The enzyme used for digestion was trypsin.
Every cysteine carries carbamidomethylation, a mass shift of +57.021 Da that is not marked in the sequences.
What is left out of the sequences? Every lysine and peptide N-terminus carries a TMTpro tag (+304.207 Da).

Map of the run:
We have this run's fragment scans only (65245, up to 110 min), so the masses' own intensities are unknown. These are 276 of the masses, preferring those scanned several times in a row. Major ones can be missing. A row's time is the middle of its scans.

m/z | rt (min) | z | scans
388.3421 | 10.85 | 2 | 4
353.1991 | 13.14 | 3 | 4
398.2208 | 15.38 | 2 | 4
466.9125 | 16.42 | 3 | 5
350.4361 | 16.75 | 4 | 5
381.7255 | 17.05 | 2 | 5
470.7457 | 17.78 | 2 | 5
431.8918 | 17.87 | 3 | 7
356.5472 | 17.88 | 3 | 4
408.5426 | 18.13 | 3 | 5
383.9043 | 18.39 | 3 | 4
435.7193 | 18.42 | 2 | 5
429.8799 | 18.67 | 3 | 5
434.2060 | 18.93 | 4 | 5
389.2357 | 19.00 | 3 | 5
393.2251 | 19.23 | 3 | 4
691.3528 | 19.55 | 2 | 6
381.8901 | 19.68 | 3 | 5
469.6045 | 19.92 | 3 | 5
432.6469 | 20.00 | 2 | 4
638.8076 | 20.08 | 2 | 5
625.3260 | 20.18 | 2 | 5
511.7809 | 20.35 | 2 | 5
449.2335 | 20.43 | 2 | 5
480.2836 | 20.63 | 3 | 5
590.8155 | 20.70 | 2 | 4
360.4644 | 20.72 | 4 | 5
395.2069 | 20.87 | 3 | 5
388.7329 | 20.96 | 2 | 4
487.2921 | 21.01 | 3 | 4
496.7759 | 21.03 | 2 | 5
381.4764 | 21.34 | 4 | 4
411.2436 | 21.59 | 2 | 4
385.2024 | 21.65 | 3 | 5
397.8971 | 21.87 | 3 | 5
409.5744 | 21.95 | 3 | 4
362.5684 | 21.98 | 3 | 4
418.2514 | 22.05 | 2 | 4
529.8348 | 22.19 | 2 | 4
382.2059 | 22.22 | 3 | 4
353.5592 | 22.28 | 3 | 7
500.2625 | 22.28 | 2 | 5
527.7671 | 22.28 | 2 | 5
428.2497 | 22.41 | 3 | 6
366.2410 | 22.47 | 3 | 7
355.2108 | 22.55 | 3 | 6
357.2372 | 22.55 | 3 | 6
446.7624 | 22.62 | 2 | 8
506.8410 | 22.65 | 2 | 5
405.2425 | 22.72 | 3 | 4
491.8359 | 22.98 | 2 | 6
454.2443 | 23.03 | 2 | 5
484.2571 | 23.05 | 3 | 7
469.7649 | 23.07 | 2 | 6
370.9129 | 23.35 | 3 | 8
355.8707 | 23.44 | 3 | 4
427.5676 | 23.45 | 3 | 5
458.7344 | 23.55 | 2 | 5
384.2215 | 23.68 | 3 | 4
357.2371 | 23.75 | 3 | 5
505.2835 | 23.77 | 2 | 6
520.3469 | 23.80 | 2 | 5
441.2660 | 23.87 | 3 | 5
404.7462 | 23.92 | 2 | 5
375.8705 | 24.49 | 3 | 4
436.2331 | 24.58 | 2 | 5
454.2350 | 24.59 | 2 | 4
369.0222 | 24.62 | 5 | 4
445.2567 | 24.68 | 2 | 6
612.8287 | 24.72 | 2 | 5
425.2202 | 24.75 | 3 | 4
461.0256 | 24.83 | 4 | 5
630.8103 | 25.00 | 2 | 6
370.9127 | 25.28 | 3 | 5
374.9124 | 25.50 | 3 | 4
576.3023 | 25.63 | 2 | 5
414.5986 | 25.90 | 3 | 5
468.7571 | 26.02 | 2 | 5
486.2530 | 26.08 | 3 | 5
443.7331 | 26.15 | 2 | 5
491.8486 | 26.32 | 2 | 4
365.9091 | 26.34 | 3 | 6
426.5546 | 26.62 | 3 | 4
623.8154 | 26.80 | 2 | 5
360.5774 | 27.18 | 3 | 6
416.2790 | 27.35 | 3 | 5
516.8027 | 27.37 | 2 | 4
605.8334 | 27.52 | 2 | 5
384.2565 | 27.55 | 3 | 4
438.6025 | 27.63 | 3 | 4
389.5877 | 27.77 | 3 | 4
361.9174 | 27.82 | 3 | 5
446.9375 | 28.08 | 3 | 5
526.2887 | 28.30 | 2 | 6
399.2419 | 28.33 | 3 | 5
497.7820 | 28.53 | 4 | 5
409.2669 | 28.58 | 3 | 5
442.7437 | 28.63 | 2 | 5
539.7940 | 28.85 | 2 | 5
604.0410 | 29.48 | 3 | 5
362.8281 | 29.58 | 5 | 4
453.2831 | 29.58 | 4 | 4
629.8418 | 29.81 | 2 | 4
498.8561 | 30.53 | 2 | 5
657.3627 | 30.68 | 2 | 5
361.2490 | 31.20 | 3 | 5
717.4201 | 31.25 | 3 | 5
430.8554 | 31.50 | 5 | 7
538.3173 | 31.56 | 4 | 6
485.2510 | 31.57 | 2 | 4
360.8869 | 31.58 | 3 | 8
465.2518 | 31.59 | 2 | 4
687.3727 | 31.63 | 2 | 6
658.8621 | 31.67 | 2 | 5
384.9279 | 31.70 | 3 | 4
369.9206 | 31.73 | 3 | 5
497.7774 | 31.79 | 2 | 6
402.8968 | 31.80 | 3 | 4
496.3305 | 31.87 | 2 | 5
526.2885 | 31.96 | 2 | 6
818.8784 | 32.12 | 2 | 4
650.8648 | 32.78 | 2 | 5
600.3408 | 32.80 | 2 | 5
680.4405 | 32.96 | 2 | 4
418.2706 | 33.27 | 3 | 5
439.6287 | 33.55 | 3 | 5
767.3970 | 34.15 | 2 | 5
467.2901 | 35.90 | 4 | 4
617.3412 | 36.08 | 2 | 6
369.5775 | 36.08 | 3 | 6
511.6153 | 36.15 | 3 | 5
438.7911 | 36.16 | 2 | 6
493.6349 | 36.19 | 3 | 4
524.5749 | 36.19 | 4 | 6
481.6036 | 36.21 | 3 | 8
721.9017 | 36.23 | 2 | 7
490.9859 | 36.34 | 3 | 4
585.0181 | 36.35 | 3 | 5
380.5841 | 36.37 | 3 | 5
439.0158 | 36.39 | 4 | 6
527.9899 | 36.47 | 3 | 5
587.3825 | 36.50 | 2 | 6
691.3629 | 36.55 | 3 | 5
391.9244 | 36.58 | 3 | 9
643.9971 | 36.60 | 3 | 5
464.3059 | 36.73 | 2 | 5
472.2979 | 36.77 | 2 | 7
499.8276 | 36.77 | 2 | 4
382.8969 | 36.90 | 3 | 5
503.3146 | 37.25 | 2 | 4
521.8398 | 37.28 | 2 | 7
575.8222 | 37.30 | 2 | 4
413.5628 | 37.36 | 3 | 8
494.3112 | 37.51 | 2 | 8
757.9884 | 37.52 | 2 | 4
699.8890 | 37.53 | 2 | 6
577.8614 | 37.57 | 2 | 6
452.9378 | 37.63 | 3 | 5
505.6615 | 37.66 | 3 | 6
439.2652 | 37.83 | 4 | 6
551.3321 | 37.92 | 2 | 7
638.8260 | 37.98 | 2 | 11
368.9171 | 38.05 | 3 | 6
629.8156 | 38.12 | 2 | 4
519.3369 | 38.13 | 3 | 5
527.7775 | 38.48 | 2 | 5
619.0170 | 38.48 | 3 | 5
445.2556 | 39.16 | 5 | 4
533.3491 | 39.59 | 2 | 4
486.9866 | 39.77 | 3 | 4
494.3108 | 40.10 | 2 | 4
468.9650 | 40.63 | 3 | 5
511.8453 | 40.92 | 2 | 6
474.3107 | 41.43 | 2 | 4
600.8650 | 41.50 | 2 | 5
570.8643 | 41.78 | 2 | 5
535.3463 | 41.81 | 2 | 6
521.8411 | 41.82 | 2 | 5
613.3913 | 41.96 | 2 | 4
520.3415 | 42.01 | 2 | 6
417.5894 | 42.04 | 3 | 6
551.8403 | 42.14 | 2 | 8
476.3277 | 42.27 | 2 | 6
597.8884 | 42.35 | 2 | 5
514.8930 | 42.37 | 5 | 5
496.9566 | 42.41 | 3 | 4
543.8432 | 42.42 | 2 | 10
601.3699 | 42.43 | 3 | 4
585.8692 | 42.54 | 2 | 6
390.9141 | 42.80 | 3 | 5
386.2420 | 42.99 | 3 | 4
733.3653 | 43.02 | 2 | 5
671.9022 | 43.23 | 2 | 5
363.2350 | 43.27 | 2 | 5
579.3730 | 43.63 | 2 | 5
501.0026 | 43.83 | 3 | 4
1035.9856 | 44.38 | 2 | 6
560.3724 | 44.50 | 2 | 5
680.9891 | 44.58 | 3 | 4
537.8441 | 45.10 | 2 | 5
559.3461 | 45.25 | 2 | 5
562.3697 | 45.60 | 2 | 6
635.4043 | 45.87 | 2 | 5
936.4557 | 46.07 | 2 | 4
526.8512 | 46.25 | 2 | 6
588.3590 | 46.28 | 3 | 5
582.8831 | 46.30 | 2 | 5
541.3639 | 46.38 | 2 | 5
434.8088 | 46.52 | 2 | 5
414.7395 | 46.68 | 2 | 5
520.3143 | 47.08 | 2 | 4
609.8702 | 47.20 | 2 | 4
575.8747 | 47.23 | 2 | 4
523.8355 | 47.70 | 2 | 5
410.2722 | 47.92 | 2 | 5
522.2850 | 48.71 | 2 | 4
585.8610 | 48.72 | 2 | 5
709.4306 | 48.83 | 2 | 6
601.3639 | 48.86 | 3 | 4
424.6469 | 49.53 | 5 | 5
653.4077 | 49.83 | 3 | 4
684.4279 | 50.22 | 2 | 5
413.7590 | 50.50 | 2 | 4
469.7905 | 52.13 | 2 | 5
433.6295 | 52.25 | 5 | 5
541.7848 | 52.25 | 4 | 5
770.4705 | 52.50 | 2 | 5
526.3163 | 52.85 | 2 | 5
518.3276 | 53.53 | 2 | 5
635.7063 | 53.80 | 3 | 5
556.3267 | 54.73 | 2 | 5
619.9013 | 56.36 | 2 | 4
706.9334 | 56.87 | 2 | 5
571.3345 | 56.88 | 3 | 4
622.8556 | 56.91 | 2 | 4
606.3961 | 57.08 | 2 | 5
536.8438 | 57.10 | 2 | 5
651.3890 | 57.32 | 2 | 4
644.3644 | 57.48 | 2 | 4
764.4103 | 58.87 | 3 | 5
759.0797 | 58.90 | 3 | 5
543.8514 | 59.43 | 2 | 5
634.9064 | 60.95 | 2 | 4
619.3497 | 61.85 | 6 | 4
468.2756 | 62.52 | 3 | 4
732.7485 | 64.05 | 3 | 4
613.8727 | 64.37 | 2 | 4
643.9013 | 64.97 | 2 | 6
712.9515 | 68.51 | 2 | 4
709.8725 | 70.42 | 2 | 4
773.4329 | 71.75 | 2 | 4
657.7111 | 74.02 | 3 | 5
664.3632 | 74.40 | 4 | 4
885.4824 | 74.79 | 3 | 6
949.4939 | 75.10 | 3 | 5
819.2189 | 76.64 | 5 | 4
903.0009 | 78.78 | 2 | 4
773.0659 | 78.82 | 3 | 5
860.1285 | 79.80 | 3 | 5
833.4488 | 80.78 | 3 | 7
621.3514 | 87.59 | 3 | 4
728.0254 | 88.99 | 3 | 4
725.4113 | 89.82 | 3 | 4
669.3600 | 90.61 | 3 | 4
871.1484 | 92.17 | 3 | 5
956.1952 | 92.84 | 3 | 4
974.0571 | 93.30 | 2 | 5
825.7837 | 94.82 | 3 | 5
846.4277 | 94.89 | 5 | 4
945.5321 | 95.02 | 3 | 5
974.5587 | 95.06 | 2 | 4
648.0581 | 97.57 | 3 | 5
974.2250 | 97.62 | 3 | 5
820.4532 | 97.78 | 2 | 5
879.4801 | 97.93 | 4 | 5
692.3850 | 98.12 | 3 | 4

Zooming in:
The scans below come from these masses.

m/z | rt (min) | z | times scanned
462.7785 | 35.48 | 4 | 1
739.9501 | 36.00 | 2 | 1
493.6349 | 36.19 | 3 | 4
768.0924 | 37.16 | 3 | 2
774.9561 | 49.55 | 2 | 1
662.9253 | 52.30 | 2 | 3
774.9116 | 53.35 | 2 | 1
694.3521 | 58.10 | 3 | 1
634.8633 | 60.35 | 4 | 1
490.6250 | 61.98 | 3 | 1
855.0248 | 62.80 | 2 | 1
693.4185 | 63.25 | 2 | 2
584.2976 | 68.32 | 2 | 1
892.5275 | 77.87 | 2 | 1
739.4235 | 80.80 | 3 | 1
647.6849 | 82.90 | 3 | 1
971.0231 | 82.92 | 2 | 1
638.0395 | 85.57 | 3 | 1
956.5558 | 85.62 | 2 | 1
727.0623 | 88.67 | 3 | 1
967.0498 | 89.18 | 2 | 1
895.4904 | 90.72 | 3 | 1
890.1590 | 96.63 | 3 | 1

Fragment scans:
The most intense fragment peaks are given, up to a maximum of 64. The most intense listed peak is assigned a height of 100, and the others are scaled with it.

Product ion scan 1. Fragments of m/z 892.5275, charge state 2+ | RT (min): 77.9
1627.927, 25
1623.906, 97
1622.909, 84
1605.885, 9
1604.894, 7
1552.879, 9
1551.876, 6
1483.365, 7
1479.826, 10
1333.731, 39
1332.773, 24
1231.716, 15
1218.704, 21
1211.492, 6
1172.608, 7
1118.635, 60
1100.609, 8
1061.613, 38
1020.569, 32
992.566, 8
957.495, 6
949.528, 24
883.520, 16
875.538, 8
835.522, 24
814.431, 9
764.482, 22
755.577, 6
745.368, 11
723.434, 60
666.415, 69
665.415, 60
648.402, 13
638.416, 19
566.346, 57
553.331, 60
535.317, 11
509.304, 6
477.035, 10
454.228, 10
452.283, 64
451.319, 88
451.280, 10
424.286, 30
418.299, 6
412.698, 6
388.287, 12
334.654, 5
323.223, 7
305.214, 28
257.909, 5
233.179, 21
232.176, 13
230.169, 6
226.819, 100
Identified fragments:
305.214  cleaved tag
424.286  a1
451.319  y1
452.283  b1
535.317  b2-H2O
553.331  b2
566.346  y2
638.416  a3
648.402  b3-H2O
665.415  y3
666.415  b3
723.434  b4
764.482  y4
835.522  y5
883.520  precursor-H2O++
949.528  b6
992.566  a7
1020.569  b7
1061.613  y7
1118.635  y8
1218.704  b9
1231.716  y9
1332.773  y10
1333.731  b10
Sequences that fit:
- FTLGPEAVVDK (very high, 99%)

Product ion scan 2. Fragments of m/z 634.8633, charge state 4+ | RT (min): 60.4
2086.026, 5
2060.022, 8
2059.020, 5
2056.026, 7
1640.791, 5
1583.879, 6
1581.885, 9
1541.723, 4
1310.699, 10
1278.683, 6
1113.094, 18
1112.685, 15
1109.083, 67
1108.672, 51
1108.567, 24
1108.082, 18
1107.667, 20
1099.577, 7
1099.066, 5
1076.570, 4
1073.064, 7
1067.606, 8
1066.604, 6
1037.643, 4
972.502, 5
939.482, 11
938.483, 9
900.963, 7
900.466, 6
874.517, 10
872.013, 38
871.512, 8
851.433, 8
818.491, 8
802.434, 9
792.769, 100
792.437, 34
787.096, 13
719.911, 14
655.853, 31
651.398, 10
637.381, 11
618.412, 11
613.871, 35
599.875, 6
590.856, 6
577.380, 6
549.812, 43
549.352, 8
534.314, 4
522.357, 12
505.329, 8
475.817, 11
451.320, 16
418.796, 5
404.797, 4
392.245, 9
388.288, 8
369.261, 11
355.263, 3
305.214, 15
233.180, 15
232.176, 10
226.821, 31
Identified fragments:
305.214  cleaved tag
369.261  b1++
418.796  b2++
451.320  y1
475.817  b3++
549.352  b4++
549.812  y7++
613.871  b5++
637.381  y3
655.853  y9++
719.911  b7++
900.466  y13++
900.963  y13++ 13C
1310.699  y9
Sequences that fit:
- KVNFEPDSAFRGEK (very high, 99%)

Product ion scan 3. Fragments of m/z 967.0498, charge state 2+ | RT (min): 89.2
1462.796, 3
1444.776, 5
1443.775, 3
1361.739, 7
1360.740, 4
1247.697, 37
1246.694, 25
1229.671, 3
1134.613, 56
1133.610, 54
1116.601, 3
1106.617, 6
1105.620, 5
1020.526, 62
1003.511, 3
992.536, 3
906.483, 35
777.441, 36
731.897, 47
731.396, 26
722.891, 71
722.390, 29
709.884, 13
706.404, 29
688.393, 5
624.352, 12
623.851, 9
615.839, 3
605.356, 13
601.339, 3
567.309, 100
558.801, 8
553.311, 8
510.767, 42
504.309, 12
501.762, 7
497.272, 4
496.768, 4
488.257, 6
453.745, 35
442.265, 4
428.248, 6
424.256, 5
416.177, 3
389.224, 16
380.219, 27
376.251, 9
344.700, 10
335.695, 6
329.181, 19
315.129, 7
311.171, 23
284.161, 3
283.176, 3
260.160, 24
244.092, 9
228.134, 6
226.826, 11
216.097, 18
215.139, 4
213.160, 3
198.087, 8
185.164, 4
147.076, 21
Identified fragments:
147.076  y1
260.160  y2
311.171  int. INT-H2O
315.129  int. AEN
329.181  int. INT
376.251  b1
416.177  int. TAEN
428.248  int. NTLV
442.265  int. IINT
504.309  b2
605.356  b3
688.393  b4-H2O
706.404  b4
777.441  b5
906.483  b6
992.536  a7
1020.526  b7
1105.620  a8
1106.617  a8 13C
1133.610  b8
1134.613  b8 13C
1229.671  b9-NH3
1246.694  b9
1247.697  b9 13C
1360.740  b10
1361.739  b10 13C
1443.775  b11-H2O
Sequences that fit:
- AQTTAENIINTLVIQ (very high, 99%)

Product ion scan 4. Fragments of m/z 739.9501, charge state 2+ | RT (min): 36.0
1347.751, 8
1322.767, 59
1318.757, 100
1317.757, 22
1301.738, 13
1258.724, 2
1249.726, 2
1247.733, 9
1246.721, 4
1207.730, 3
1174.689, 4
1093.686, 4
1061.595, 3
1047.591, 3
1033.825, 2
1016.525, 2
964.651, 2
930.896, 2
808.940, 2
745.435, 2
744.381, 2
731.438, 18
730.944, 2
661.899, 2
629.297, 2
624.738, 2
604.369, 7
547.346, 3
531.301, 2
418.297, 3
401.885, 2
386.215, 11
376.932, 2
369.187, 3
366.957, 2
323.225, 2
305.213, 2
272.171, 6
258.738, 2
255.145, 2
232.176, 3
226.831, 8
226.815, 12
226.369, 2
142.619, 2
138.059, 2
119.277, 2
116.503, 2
Identified fragments:
255.145  y2-NH3
272.171  y2
305.213  cleaved tag
369.187  y3-NH3
386.215  y3
418.297  b1
531.301  y6++
547.346  b4++
604.369  b5++
629.297  y5
730.944  precursor-H2O++
731.438  precursor-NH3++
964.651  b3
1061.595  y6
1093.686  b4
1207.730  b5
Sequences that fit:
- LKNENPR (very high, 98%)

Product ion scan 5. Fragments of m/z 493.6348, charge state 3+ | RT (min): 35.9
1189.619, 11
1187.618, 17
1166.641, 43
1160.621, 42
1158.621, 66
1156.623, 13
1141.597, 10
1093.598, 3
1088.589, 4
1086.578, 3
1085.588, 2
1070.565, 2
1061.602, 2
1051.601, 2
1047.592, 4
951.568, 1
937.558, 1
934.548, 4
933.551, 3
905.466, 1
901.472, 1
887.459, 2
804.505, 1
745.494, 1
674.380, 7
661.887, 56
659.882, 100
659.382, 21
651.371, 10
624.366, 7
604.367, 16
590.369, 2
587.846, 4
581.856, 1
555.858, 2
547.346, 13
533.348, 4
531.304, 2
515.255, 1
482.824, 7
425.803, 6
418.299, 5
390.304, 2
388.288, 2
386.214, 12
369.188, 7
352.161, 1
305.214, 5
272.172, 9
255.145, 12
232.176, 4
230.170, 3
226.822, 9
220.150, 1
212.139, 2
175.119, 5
Same neutral mass as scan 4, in a different charge state and at about the same time. Shared peaks include scan 4's b1, b4++, b5++, y2, y3, y6 and y6++.
Identified fragments:
175.119  y1
255.145  y2-NH3
272.172  y2
305.214  cleaved tag
369.188  y3-NH3
386.214  y3
390.304  a1
418.299  b1
425.803  b2++
482.824  b3++
515.255  y4
531.304  y6++
547.346  b4++
604.367  b5++
1061.602  y6
Sequences that fit:
- LKNENPR (very high, 99%)

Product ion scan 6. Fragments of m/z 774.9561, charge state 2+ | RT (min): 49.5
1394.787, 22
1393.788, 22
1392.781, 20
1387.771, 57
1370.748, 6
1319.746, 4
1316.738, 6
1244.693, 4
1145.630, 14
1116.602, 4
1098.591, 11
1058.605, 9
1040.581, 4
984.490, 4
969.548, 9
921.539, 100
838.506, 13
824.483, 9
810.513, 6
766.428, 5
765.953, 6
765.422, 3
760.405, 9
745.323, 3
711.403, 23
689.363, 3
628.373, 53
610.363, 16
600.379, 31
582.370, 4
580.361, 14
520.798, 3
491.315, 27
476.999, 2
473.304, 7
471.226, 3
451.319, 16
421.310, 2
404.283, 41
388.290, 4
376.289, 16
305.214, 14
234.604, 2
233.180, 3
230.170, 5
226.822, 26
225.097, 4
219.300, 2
Identified fragments:
225.097  int. SH
305.214  cleaved tag
376.289  a1
404.283  b1
451.319  y1
471.226  int. PLME
473.304  b2-H2O
491.315  b2
520.798  y6-H2O++
580.361  y2
600.379  a3
610.363  b3-H2O
628.373  b3
711.403  y3
765.953  precursor-H2O++
810.513  a5
824.483  y4
838.506  b5
921.539  y5
969.548  b6
1040.581  y6-H2O
1058.605  y6
1098.591  b7
1145.630  y7
Sequences that fit:
- VSHPLMEK (very high, 99%)

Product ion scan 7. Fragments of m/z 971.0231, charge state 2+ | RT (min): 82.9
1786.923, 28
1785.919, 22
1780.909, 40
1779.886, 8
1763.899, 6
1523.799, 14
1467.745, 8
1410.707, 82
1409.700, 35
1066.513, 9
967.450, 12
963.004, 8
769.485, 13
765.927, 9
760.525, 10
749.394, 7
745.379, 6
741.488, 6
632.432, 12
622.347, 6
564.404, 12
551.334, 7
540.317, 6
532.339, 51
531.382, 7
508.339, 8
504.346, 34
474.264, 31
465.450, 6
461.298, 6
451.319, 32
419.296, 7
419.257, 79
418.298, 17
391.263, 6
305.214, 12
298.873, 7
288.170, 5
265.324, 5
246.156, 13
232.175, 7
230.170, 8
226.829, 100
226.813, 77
Identified fragments:
246.156  y2
305.214  cleaved tag
391.263  a1
419.257  b1
474.264  y4
504.346  a2
532.339  b2
967.450  y9
1066.513  y10
1409.700  y13
Sequences that fit:
- NIPVFVGSSFDVEAR (high, 90%)

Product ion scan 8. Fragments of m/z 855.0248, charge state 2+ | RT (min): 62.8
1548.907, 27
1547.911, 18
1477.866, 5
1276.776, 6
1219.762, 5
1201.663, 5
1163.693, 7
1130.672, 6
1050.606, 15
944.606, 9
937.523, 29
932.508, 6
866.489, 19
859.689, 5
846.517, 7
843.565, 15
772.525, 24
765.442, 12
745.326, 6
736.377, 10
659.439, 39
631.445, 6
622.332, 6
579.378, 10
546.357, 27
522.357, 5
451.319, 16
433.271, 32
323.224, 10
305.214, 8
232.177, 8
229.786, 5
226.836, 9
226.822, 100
Identified fragments:
305.214  cleaved tag
433.271  b1
451.319  y1
522.357  y2
546.357  b2
579.378  y3
631.445  a3
659.439  b3
765.442  y5
772.525  b4
843.565  b5
846.517  precursor-NH3++
866.489  y6
937.523  y7
944.606  b6
1050.606  y8
1130.672  b8
1163.693  y9
1276.776  y10
Sequences that fit:
- QIIIATGEGAK (very high, 99%)

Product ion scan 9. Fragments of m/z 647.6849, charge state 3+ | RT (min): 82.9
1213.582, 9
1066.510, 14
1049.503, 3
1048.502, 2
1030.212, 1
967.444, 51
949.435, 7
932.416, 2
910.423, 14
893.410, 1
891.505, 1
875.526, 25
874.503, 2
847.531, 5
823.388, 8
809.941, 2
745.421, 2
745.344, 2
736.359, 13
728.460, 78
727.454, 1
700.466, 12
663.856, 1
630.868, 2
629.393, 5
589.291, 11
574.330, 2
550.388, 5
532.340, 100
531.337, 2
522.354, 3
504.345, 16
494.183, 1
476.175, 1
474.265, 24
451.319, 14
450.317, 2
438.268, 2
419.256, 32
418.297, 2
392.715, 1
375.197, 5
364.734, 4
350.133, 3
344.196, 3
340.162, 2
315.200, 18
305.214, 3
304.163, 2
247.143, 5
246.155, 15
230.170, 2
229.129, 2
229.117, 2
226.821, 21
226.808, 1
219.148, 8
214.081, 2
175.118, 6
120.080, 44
Same neutral mass as scan 7, in a different charge state and at about the same time. Recurring here: that scan's b1, b2, y2, y4, y9 and y10.
Identified fragments:
120.080  imm(F)
175.118  y1
219.148  int. VF-CO
229.117  int. VE
229.129  y2-NH3
246.155  y2
247.143  int. VF
304.163  int. FVG
305.214  cleaved tag
344.196  int. PVF
350.133  int. SFD
375.197  y3
419.256  b1
474.265  y4
504.345  a2
532.340  b2
589.291  y5
629.393  b3
700.466  a4
728.460  b4
736.359  y6
823.388  y7
847.531  a5
875.526  b5
910.423  y8
949.435  y9-H2O
967.444  y9
1048.502  y10-H2O
1049.503  y10-H2O 13C
1066.510  y10
1213.582  y11
Sequences that fit:
- NIPVFVGSSFDVEAR (very high, 99%)

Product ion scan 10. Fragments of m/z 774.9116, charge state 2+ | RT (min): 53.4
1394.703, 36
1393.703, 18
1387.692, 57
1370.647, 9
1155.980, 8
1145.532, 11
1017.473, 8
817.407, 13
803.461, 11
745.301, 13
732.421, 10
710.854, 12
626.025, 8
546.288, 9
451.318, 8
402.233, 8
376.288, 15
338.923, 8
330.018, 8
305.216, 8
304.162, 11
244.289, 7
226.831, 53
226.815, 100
Identified fragments:
304.162  y2
305.216  cleaved tag
376.288  a1
546.288  y4
732.421  b4
803.461  b5
817.407  y7
1017.473  y9
1145.532  y10
Sequences that fit:
- VQAQ[Deamidated]AAELEER (high, 90%)
- VQ[Deamidated]AQAAELEER (very low, 10%)

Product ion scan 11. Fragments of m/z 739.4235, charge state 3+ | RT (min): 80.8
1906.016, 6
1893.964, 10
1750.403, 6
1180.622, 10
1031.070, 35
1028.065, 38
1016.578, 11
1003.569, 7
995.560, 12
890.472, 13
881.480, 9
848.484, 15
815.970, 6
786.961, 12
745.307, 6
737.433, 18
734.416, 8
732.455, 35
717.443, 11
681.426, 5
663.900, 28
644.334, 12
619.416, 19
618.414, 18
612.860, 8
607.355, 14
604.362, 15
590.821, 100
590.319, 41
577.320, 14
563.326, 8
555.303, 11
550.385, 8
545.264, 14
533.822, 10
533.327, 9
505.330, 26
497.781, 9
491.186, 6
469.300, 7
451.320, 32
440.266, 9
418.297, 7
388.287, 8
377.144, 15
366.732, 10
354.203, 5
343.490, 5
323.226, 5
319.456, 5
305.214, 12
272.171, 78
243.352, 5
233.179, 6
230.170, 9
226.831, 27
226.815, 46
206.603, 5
Identified fragments:
272.171  y2
305.214  cleaved tag
469.300  b3++
533.822  b4++
545.264  y5
607.355  b5++
644.334  y6
663.900  b6++
737.433  b7++
786.961  b8++
890.472  y8
Sequences that fit:
- KAEEFLFVVGSEPR (very high, 99%)

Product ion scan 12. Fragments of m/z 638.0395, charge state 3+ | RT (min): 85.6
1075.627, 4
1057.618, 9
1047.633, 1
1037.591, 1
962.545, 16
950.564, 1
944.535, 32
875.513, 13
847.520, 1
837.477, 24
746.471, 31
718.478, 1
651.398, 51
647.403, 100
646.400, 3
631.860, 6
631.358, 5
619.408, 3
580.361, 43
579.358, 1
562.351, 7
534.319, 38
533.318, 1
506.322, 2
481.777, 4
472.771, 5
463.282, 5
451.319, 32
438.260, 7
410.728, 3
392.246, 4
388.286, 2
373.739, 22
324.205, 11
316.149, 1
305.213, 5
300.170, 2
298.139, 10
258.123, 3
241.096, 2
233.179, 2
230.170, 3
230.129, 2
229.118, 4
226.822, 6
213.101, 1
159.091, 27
Identified fragments:
159.091  imm(W)
229.118  int. VE
230.129  int. WA-CO
258.123  int. WA
298.139  int. VES-H2O
300.170  int. LW
305.213  cleaved tag
316.149  int. VES
392.246  b1
410.728  y4-NH3++
451.319  y1
463.282  b2
506.322  a3
534.319  b3
562.351  y2-H2O
580.361  y2
619.408  a4
647.403  b4
651.398  y3
718.478  a5
746.471  b5
837.477  y4
847.520  a6
875.513  b6
944.535  b7-H2O
950.564  y5
962.545  b7
1037.591  y6
1047.633  a8
1057.618  b8-H2O
1075.627  b8
Sequences that fit:
- SAALVESLWAEK (very high, 99%)

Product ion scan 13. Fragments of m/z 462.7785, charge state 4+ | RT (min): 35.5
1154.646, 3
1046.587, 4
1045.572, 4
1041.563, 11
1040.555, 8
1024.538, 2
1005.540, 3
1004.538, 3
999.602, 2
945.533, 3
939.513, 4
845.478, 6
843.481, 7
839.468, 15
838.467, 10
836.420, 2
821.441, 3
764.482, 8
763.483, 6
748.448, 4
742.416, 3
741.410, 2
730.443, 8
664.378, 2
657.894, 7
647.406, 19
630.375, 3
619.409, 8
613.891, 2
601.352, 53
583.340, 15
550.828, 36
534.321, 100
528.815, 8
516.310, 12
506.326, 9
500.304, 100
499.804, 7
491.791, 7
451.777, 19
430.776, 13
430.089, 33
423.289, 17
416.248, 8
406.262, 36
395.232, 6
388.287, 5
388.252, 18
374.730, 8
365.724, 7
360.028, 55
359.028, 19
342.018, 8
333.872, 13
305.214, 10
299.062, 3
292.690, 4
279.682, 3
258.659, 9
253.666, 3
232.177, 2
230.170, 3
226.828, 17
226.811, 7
Identified fragments:
305.214  cleaved tag
333.872  y6+++
406.262  b1
451.777  y5++
491.791  y6-NH3++
500.304  y6++
506.326  a2
516.310  b2-H2O
534.321  b2
550.828  y7++
601.352  y8++
619.409  a3
630.375  b3-NH3
647.406  b3
657.894  y9++
730.443  b4-H2O
748.448  b4
999.602  y6
Sequences that fit:
- TQITTPSAHKR (very high, 99%)

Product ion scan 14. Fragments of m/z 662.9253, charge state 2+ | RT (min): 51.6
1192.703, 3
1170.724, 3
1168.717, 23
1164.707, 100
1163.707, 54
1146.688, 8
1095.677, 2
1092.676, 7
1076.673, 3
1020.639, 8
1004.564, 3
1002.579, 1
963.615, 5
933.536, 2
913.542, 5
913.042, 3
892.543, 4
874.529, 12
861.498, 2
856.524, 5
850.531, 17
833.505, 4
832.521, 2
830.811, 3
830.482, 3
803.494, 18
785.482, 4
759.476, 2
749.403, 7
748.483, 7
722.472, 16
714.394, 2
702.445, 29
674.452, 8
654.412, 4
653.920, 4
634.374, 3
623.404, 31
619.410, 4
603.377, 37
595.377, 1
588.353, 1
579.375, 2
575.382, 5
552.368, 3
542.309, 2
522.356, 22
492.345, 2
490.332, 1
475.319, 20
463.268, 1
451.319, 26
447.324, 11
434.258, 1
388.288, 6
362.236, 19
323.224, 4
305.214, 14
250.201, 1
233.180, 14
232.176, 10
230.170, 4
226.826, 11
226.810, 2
Identified fragments:
305.214  cleaved tag
362.236  b1
447.324  a2
451.319  y1
475.319  b2
522.356  y2
575.382  a3
603.377  b3
623.404  y3
653.920  precursor-H2O++
654.412  precursor-NH3++
674.452  a4
702.445  b4
722.472  y4
785.482  b5-H2O
803.494  b5
832.521  y5-H2O
833.505  y5-NH3
850.531  y5
856.524  b6-H2O
874.529  b6
963.615  y6
Sequences that fit:
- GIQVTAK (very high, 99%)

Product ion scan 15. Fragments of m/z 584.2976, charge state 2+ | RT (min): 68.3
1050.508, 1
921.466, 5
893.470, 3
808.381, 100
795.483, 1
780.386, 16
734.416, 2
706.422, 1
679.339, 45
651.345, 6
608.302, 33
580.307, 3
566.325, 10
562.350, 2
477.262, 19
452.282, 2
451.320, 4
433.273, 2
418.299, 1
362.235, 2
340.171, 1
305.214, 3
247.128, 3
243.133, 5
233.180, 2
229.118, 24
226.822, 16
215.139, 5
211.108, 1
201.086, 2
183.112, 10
Identified fragments:
201.086  int. AE
215.139  int. EI-CO
229.118  y2-H2O
243.133  int. EI
247.128  y2
305.214  cleaved tag
362.235  b1
477.262  b2
580.307  a3
608.302  b3
651.345  a4
679.339  b4
780.386  a5
808.381  b5
893.470  a6
921.466  b6
1050.508  b7
Sequences that fit:
- GDMAEIEV (very high, 99%)

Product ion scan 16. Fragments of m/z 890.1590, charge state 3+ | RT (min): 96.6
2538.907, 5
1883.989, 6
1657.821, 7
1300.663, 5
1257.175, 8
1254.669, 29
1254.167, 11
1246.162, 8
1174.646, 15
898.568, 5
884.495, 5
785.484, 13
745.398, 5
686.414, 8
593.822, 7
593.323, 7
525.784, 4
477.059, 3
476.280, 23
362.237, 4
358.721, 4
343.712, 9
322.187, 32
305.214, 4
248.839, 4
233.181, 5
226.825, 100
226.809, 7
Identified fragments:
305.214  cleaved tag
322.187  y2
362.237  b1
476.280  b2
593.323  y7++
593.822  y7++ 13C
686.414  b4
785.484  b5
898.568  b6
1300.663  y8
1657.821  y11
1883.989  y13
Sequences that fit:
- GNPLVLLDEIDKMANDFR (very high, 99%)

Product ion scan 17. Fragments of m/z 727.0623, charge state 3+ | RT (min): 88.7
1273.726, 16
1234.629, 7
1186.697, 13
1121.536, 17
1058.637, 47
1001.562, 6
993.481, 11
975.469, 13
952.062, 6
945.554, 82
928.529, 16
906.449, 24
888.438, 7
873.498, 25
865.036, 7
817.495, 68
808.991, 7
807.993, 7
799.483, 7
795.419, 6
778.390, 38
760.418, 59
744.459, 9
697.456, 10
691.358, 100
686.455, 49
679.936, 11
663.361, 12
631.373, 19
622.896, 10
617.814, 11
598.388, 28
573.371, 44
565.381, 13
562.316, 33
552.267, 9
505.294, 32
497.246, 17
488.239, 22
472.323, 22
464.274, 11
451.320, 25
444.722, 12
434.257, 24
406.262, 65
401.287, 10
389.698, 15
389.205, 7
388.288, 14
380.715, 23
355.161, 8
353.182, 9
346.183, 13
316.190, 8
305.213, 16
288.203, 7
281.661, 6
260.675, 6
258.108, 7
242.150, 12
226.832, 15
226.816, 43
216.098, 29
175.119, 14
Identified fragments:
175.119  y1
216.098  int. SQ
242.150  int. QL
258.108  int. AGE
288.203  y2
305.213  cleaved tag
401.287  y3
406.262  a1
434.257  b1
464.274  y8-H2O++
472.323  y4
505.294  b2
562.316  b3
573.371  y5
663.361  a4
686.455  y6
691.358  b4
778.390  b5
799.483  y7-H2O
817.495  y7
888.438  b6-H2O
906.449  b6
928.529  y8-NH3
945.554  y8
975.469  b7-H2O
993.481  b7
1058.637  y9
1121.536  b8
1186.697  y10
1234.629  b9
1273.726  y11
Sequences that fit:
- EAGESQSQLQMLTALLR (very high, 99%)

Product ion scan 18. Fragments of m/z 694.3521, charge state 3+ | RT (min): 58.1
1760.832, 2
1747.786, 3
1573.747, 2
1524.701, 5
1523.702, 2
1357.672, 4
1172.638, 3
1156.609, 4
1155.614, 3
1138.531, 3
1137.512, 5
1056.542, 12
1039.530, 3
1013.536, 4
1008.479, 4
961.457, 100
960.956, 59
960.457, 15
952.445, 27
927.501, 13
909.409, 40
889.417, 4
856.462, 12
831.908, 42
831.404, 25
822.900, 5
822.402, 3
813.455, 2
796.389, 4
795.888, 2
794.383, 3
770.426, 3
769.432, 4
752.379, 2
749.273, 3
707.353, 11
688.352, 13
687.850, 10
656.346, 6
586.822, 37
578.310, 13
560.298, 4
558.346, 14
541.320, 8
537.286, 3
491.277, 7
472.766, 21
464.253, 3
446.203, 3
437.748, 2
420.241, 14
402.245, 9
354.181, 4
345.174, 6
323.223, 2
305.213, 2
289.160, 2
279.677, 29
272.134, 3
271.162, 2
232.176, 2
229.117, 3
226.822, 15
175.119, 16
Identified fragments:
175.119  y1
229.117  int. VE
271.162  y4-NH3++
272.134  y2-NH3
279.677  y4++
289.160  y2
305.213  cleaved tag
402.245  y3
420.241  b1
464.253  y8-NH3++
472.766  y8++
491.277  b2
537.286  y9++
541.320  y4-NH3
558.346  y4
560.298  b3-H2O
578.310  b3
586.822  y10++
656.346  y5-NH3
687.850  y12++
688.352  precursor-H2O+++
707.353  b4
752.379  y13++
769.432  y6-NH3
794.383  b5
795.888  y14++
796.389  y14++ 13C
822.402  y15-H2O++
822.900  y15-NH3++
831.404  y15++
831.908  y15++ 13C
856.462  y7-NH3
909.409  b6
927.501  y8-NH3
1008.479  b7
1056.542  y9-NH3
1137.512  b8
1155.614  y10-NH3
1156.609  y10-NH3 13C
1172.638  y10
1357.672  y12-NH3
1523.702  b12
1573.747  y14-NH3
Sequences that fit:
- DASESDVEASLDRLNR (very high, 99%)

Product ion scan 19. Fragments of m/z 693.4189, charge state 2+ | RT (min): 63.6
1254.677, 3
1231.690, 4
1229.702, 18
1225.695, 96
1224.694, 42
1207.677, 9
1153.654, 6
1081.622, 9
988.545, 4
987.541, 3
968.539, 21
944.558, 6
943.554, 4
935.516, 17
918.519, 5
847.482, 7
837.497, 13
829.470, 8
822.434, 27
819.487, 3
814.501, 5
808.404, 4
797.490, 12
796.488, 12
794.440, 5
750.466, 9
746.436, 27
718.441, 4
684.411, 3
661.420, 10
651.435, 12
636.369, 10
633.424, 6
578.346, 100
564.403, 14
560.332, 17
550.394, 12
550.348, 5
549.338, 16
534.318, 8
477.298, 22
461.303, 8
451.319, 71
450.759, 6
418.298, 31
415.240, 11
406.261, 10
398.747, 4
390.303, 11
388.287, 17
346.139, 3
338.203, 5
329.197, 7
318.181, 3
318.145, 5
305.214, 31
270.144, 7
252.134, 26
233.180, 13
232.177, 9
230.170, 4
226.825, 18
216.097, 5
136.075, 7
Identified fragments:
305.214  cleaved tag
390.303  a1
418.298  b1
451.319  y1
549.338  b2
564.403  y2
636.369  b3
684.411  precursor-H2O++
750.466  y4
794.440  a5
819.487  y5-H2O
822.434  b5
837.497  y5
935.516  b6
968.539  y6
Sequences that fit:
- LMSGEIK (high, 95%)

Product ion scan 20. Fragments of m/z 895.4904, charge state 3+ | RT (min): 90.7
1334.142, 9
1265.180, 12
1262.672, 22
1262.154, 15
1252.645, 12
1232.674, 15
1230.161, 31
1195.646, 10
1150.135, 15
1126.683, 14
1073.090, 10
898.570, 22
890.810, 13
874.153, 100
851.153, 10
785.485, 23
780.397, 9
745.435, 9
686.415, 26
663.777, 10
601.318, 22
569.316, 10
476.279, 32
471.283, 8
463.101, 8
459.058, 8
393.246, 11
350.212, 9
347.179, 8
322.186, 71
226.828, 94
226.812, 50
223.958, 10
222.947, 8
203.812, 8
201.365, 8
Relative to scan 16, the neutral mass is about 15.99 Da heavier. Recurring here: scan 16's b2, b4, b5, b6 and y2. Moved by the same mass, divided by the ion's charge: scan 16's y7++ to 601.318.
Identified fragments:
322.186  y2
476.279  b2
601.318  y7++
686.415  b4
785.485  b5
874.153  precursor-CH4SO+++
898.570  b6
1126.683  b8
Sequences that fit:
- GNPLVLLDEIDKM[Oxidation]ANDFR (high, 90%)

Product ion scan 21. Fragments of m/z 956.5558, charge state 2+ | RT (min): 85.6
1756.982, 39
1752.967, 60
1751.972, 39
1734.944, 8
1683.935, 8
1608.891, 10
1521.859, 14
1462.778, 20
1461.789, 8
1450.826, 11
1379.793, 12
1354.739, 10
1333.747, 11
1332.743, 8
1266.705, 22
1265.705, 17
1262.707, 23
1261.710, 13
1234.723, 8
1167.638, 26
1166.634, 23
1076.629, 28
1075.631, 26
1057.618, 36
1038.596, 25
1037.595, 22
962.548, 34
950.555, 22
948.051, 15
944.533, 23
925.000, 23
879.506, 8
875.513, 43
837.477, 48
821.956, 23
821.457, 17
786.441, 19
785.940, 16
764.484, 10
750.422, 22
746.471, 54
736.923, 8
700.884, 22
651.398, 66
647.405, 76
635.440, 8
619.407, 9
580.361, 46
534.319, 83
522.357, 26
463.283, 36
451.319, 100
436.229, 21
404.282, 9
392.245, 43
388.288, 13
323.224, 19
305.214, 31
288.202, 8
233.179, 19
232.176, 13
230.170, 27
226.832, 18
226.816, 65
Same neutral mass as scan 12, at another charge and at about the same time. Shared peaks include scan 12's b7, b8, y1, y2, y3, y4, y5 and y6.
Identified fragments:
305.214  cleaved tag
392.245  b1
451.319  y1
463.283  b2
534.319  b3
580.361  y2
619.407  a4
647.405  b4
651.398  y3
746.471  b5
837.477  y4
875.513  b6
944.533  b7-H2O
950.555  y5
962.548  b7
1037.595  y6
1038.596  y6 13C
1057.618  b8-H2O
1075.631  b8
1076.629  b8 13C
1166.634  y7
1167.638  y7 13C
1261.710  b9
1265.705  y8
1266.705  y8 13C
1332.743  b10
1333.747  b10 13C
1461.789  b11
Sequences that fit:
- SAALVESLWAEK (very high, 99%)

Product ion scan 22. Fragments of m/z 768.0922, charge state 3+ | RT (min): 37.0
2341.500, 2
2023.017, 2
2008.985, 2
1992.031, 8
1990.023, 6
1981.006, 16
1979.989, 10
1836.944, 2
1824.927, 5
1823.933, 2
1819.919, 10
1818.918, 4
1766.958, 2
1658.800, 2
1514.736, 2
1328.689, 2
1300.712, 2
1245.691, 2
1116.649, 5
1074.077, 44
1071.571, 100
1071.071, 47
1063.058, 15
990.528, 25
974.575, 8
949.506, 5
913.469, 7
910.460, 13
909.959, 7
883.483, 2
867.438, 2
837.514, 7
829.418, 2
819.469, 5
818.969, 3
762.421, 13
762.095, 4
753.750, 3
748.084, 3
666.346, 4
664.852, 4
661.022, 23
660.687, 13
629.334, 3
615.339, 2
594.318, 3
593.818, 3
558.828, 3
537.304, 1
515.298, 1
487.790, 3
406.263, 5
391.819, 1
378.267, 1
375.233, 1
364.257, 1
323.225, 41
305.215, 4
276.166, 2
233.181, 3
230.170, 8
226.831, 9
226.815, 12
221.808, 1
Identified fragments: no assignments
Sequences that fit: unknown

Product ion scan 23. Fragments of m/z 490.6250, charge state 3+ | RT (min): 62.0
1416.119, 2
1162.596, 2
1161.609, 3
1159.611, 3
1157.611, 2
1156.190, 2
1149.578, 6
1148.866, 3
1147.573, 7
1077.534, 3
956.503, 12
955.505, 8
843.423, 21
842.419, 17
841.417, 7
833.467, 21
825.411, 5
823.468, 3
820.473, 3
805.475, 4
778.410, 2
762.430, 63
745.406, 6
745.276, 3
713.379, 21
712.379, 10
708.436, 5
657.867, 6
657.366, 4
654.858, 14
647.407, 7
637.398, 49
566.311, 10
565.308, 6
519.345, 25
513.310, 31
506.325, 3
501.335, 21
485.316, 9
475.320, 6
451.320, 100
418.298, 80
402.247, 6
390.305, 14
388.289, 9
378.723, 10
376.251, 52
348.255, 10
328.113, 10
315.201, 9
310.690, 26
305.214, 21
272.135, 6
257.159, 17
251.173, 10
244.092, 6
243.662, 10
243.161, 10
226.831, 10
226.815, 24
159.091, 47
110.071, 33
Identified fragments:
159.091  imm(W)
244.092  int. QD
305.214  cleaved tag
310.690  y2-NH3++
390.305  a1
418.298  b1
451.320  y1
501.335  b2-H2O
519.345  b2
637.398  y2
647.407  b3
708.436  y3
745.406  b4-NH3
762.430  b4
805.475  a5
823.468  y4
833.467  b5
Sequences that fit:
- ITQDAWK (very high, 99%)
Further peaks fit a co-eluting peptide: AHLEFYLNR, charge 3, m/z 489.61; its peaks: y3 402.247, b2 513.310, y4 565.308, y5 712.379, y6 841.417

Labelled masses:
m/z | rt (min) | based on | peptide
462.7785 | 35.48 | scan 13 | TQITTPSAHKR
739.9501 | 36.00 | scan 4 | LKNENPR
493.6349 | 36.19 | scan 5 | LKNENPR
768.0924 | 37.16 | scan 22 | unknown
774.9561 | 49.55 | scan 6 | VSHPLMEK
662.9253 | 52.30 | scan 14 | GIQVTAK
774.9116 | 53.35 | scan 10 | VQAQ[Deamidated]AAELEER (site uncertain)
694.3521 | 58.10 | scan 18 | DASESDVEASLDRLNR
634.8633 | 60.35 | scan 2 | KVNFEPDSAFRGEK
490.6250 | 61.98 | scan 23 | ITQDAWK
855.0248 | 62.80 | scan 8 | QIIIATGEGAK
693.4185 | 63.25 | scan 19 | LMSGEIK
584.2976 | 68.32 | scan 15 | GDMAEIEV
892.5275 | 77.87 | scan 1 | FTLGPEAVVDK
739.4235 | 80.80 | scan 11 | KAEEFLFVVGSEPR
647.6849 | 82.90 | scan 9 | NIPVFVGSSFDVEAR
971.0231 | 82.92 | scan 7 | NIPVFVGSSFDVEAR
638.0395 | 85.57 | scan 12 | SAALVESLWAEK
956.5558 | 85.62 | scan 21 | SAALVESLWAEK
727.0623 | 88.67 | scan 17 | EAGESQSQLQMLTALLR
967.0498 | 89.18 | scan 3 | AQTTAENIINTLVIQ
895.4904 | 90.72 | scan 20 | GNPLVLLDEIDKM[Oxidation]ANDFR
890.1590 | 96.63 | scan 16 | GNPLVLLDEIDKMANDFR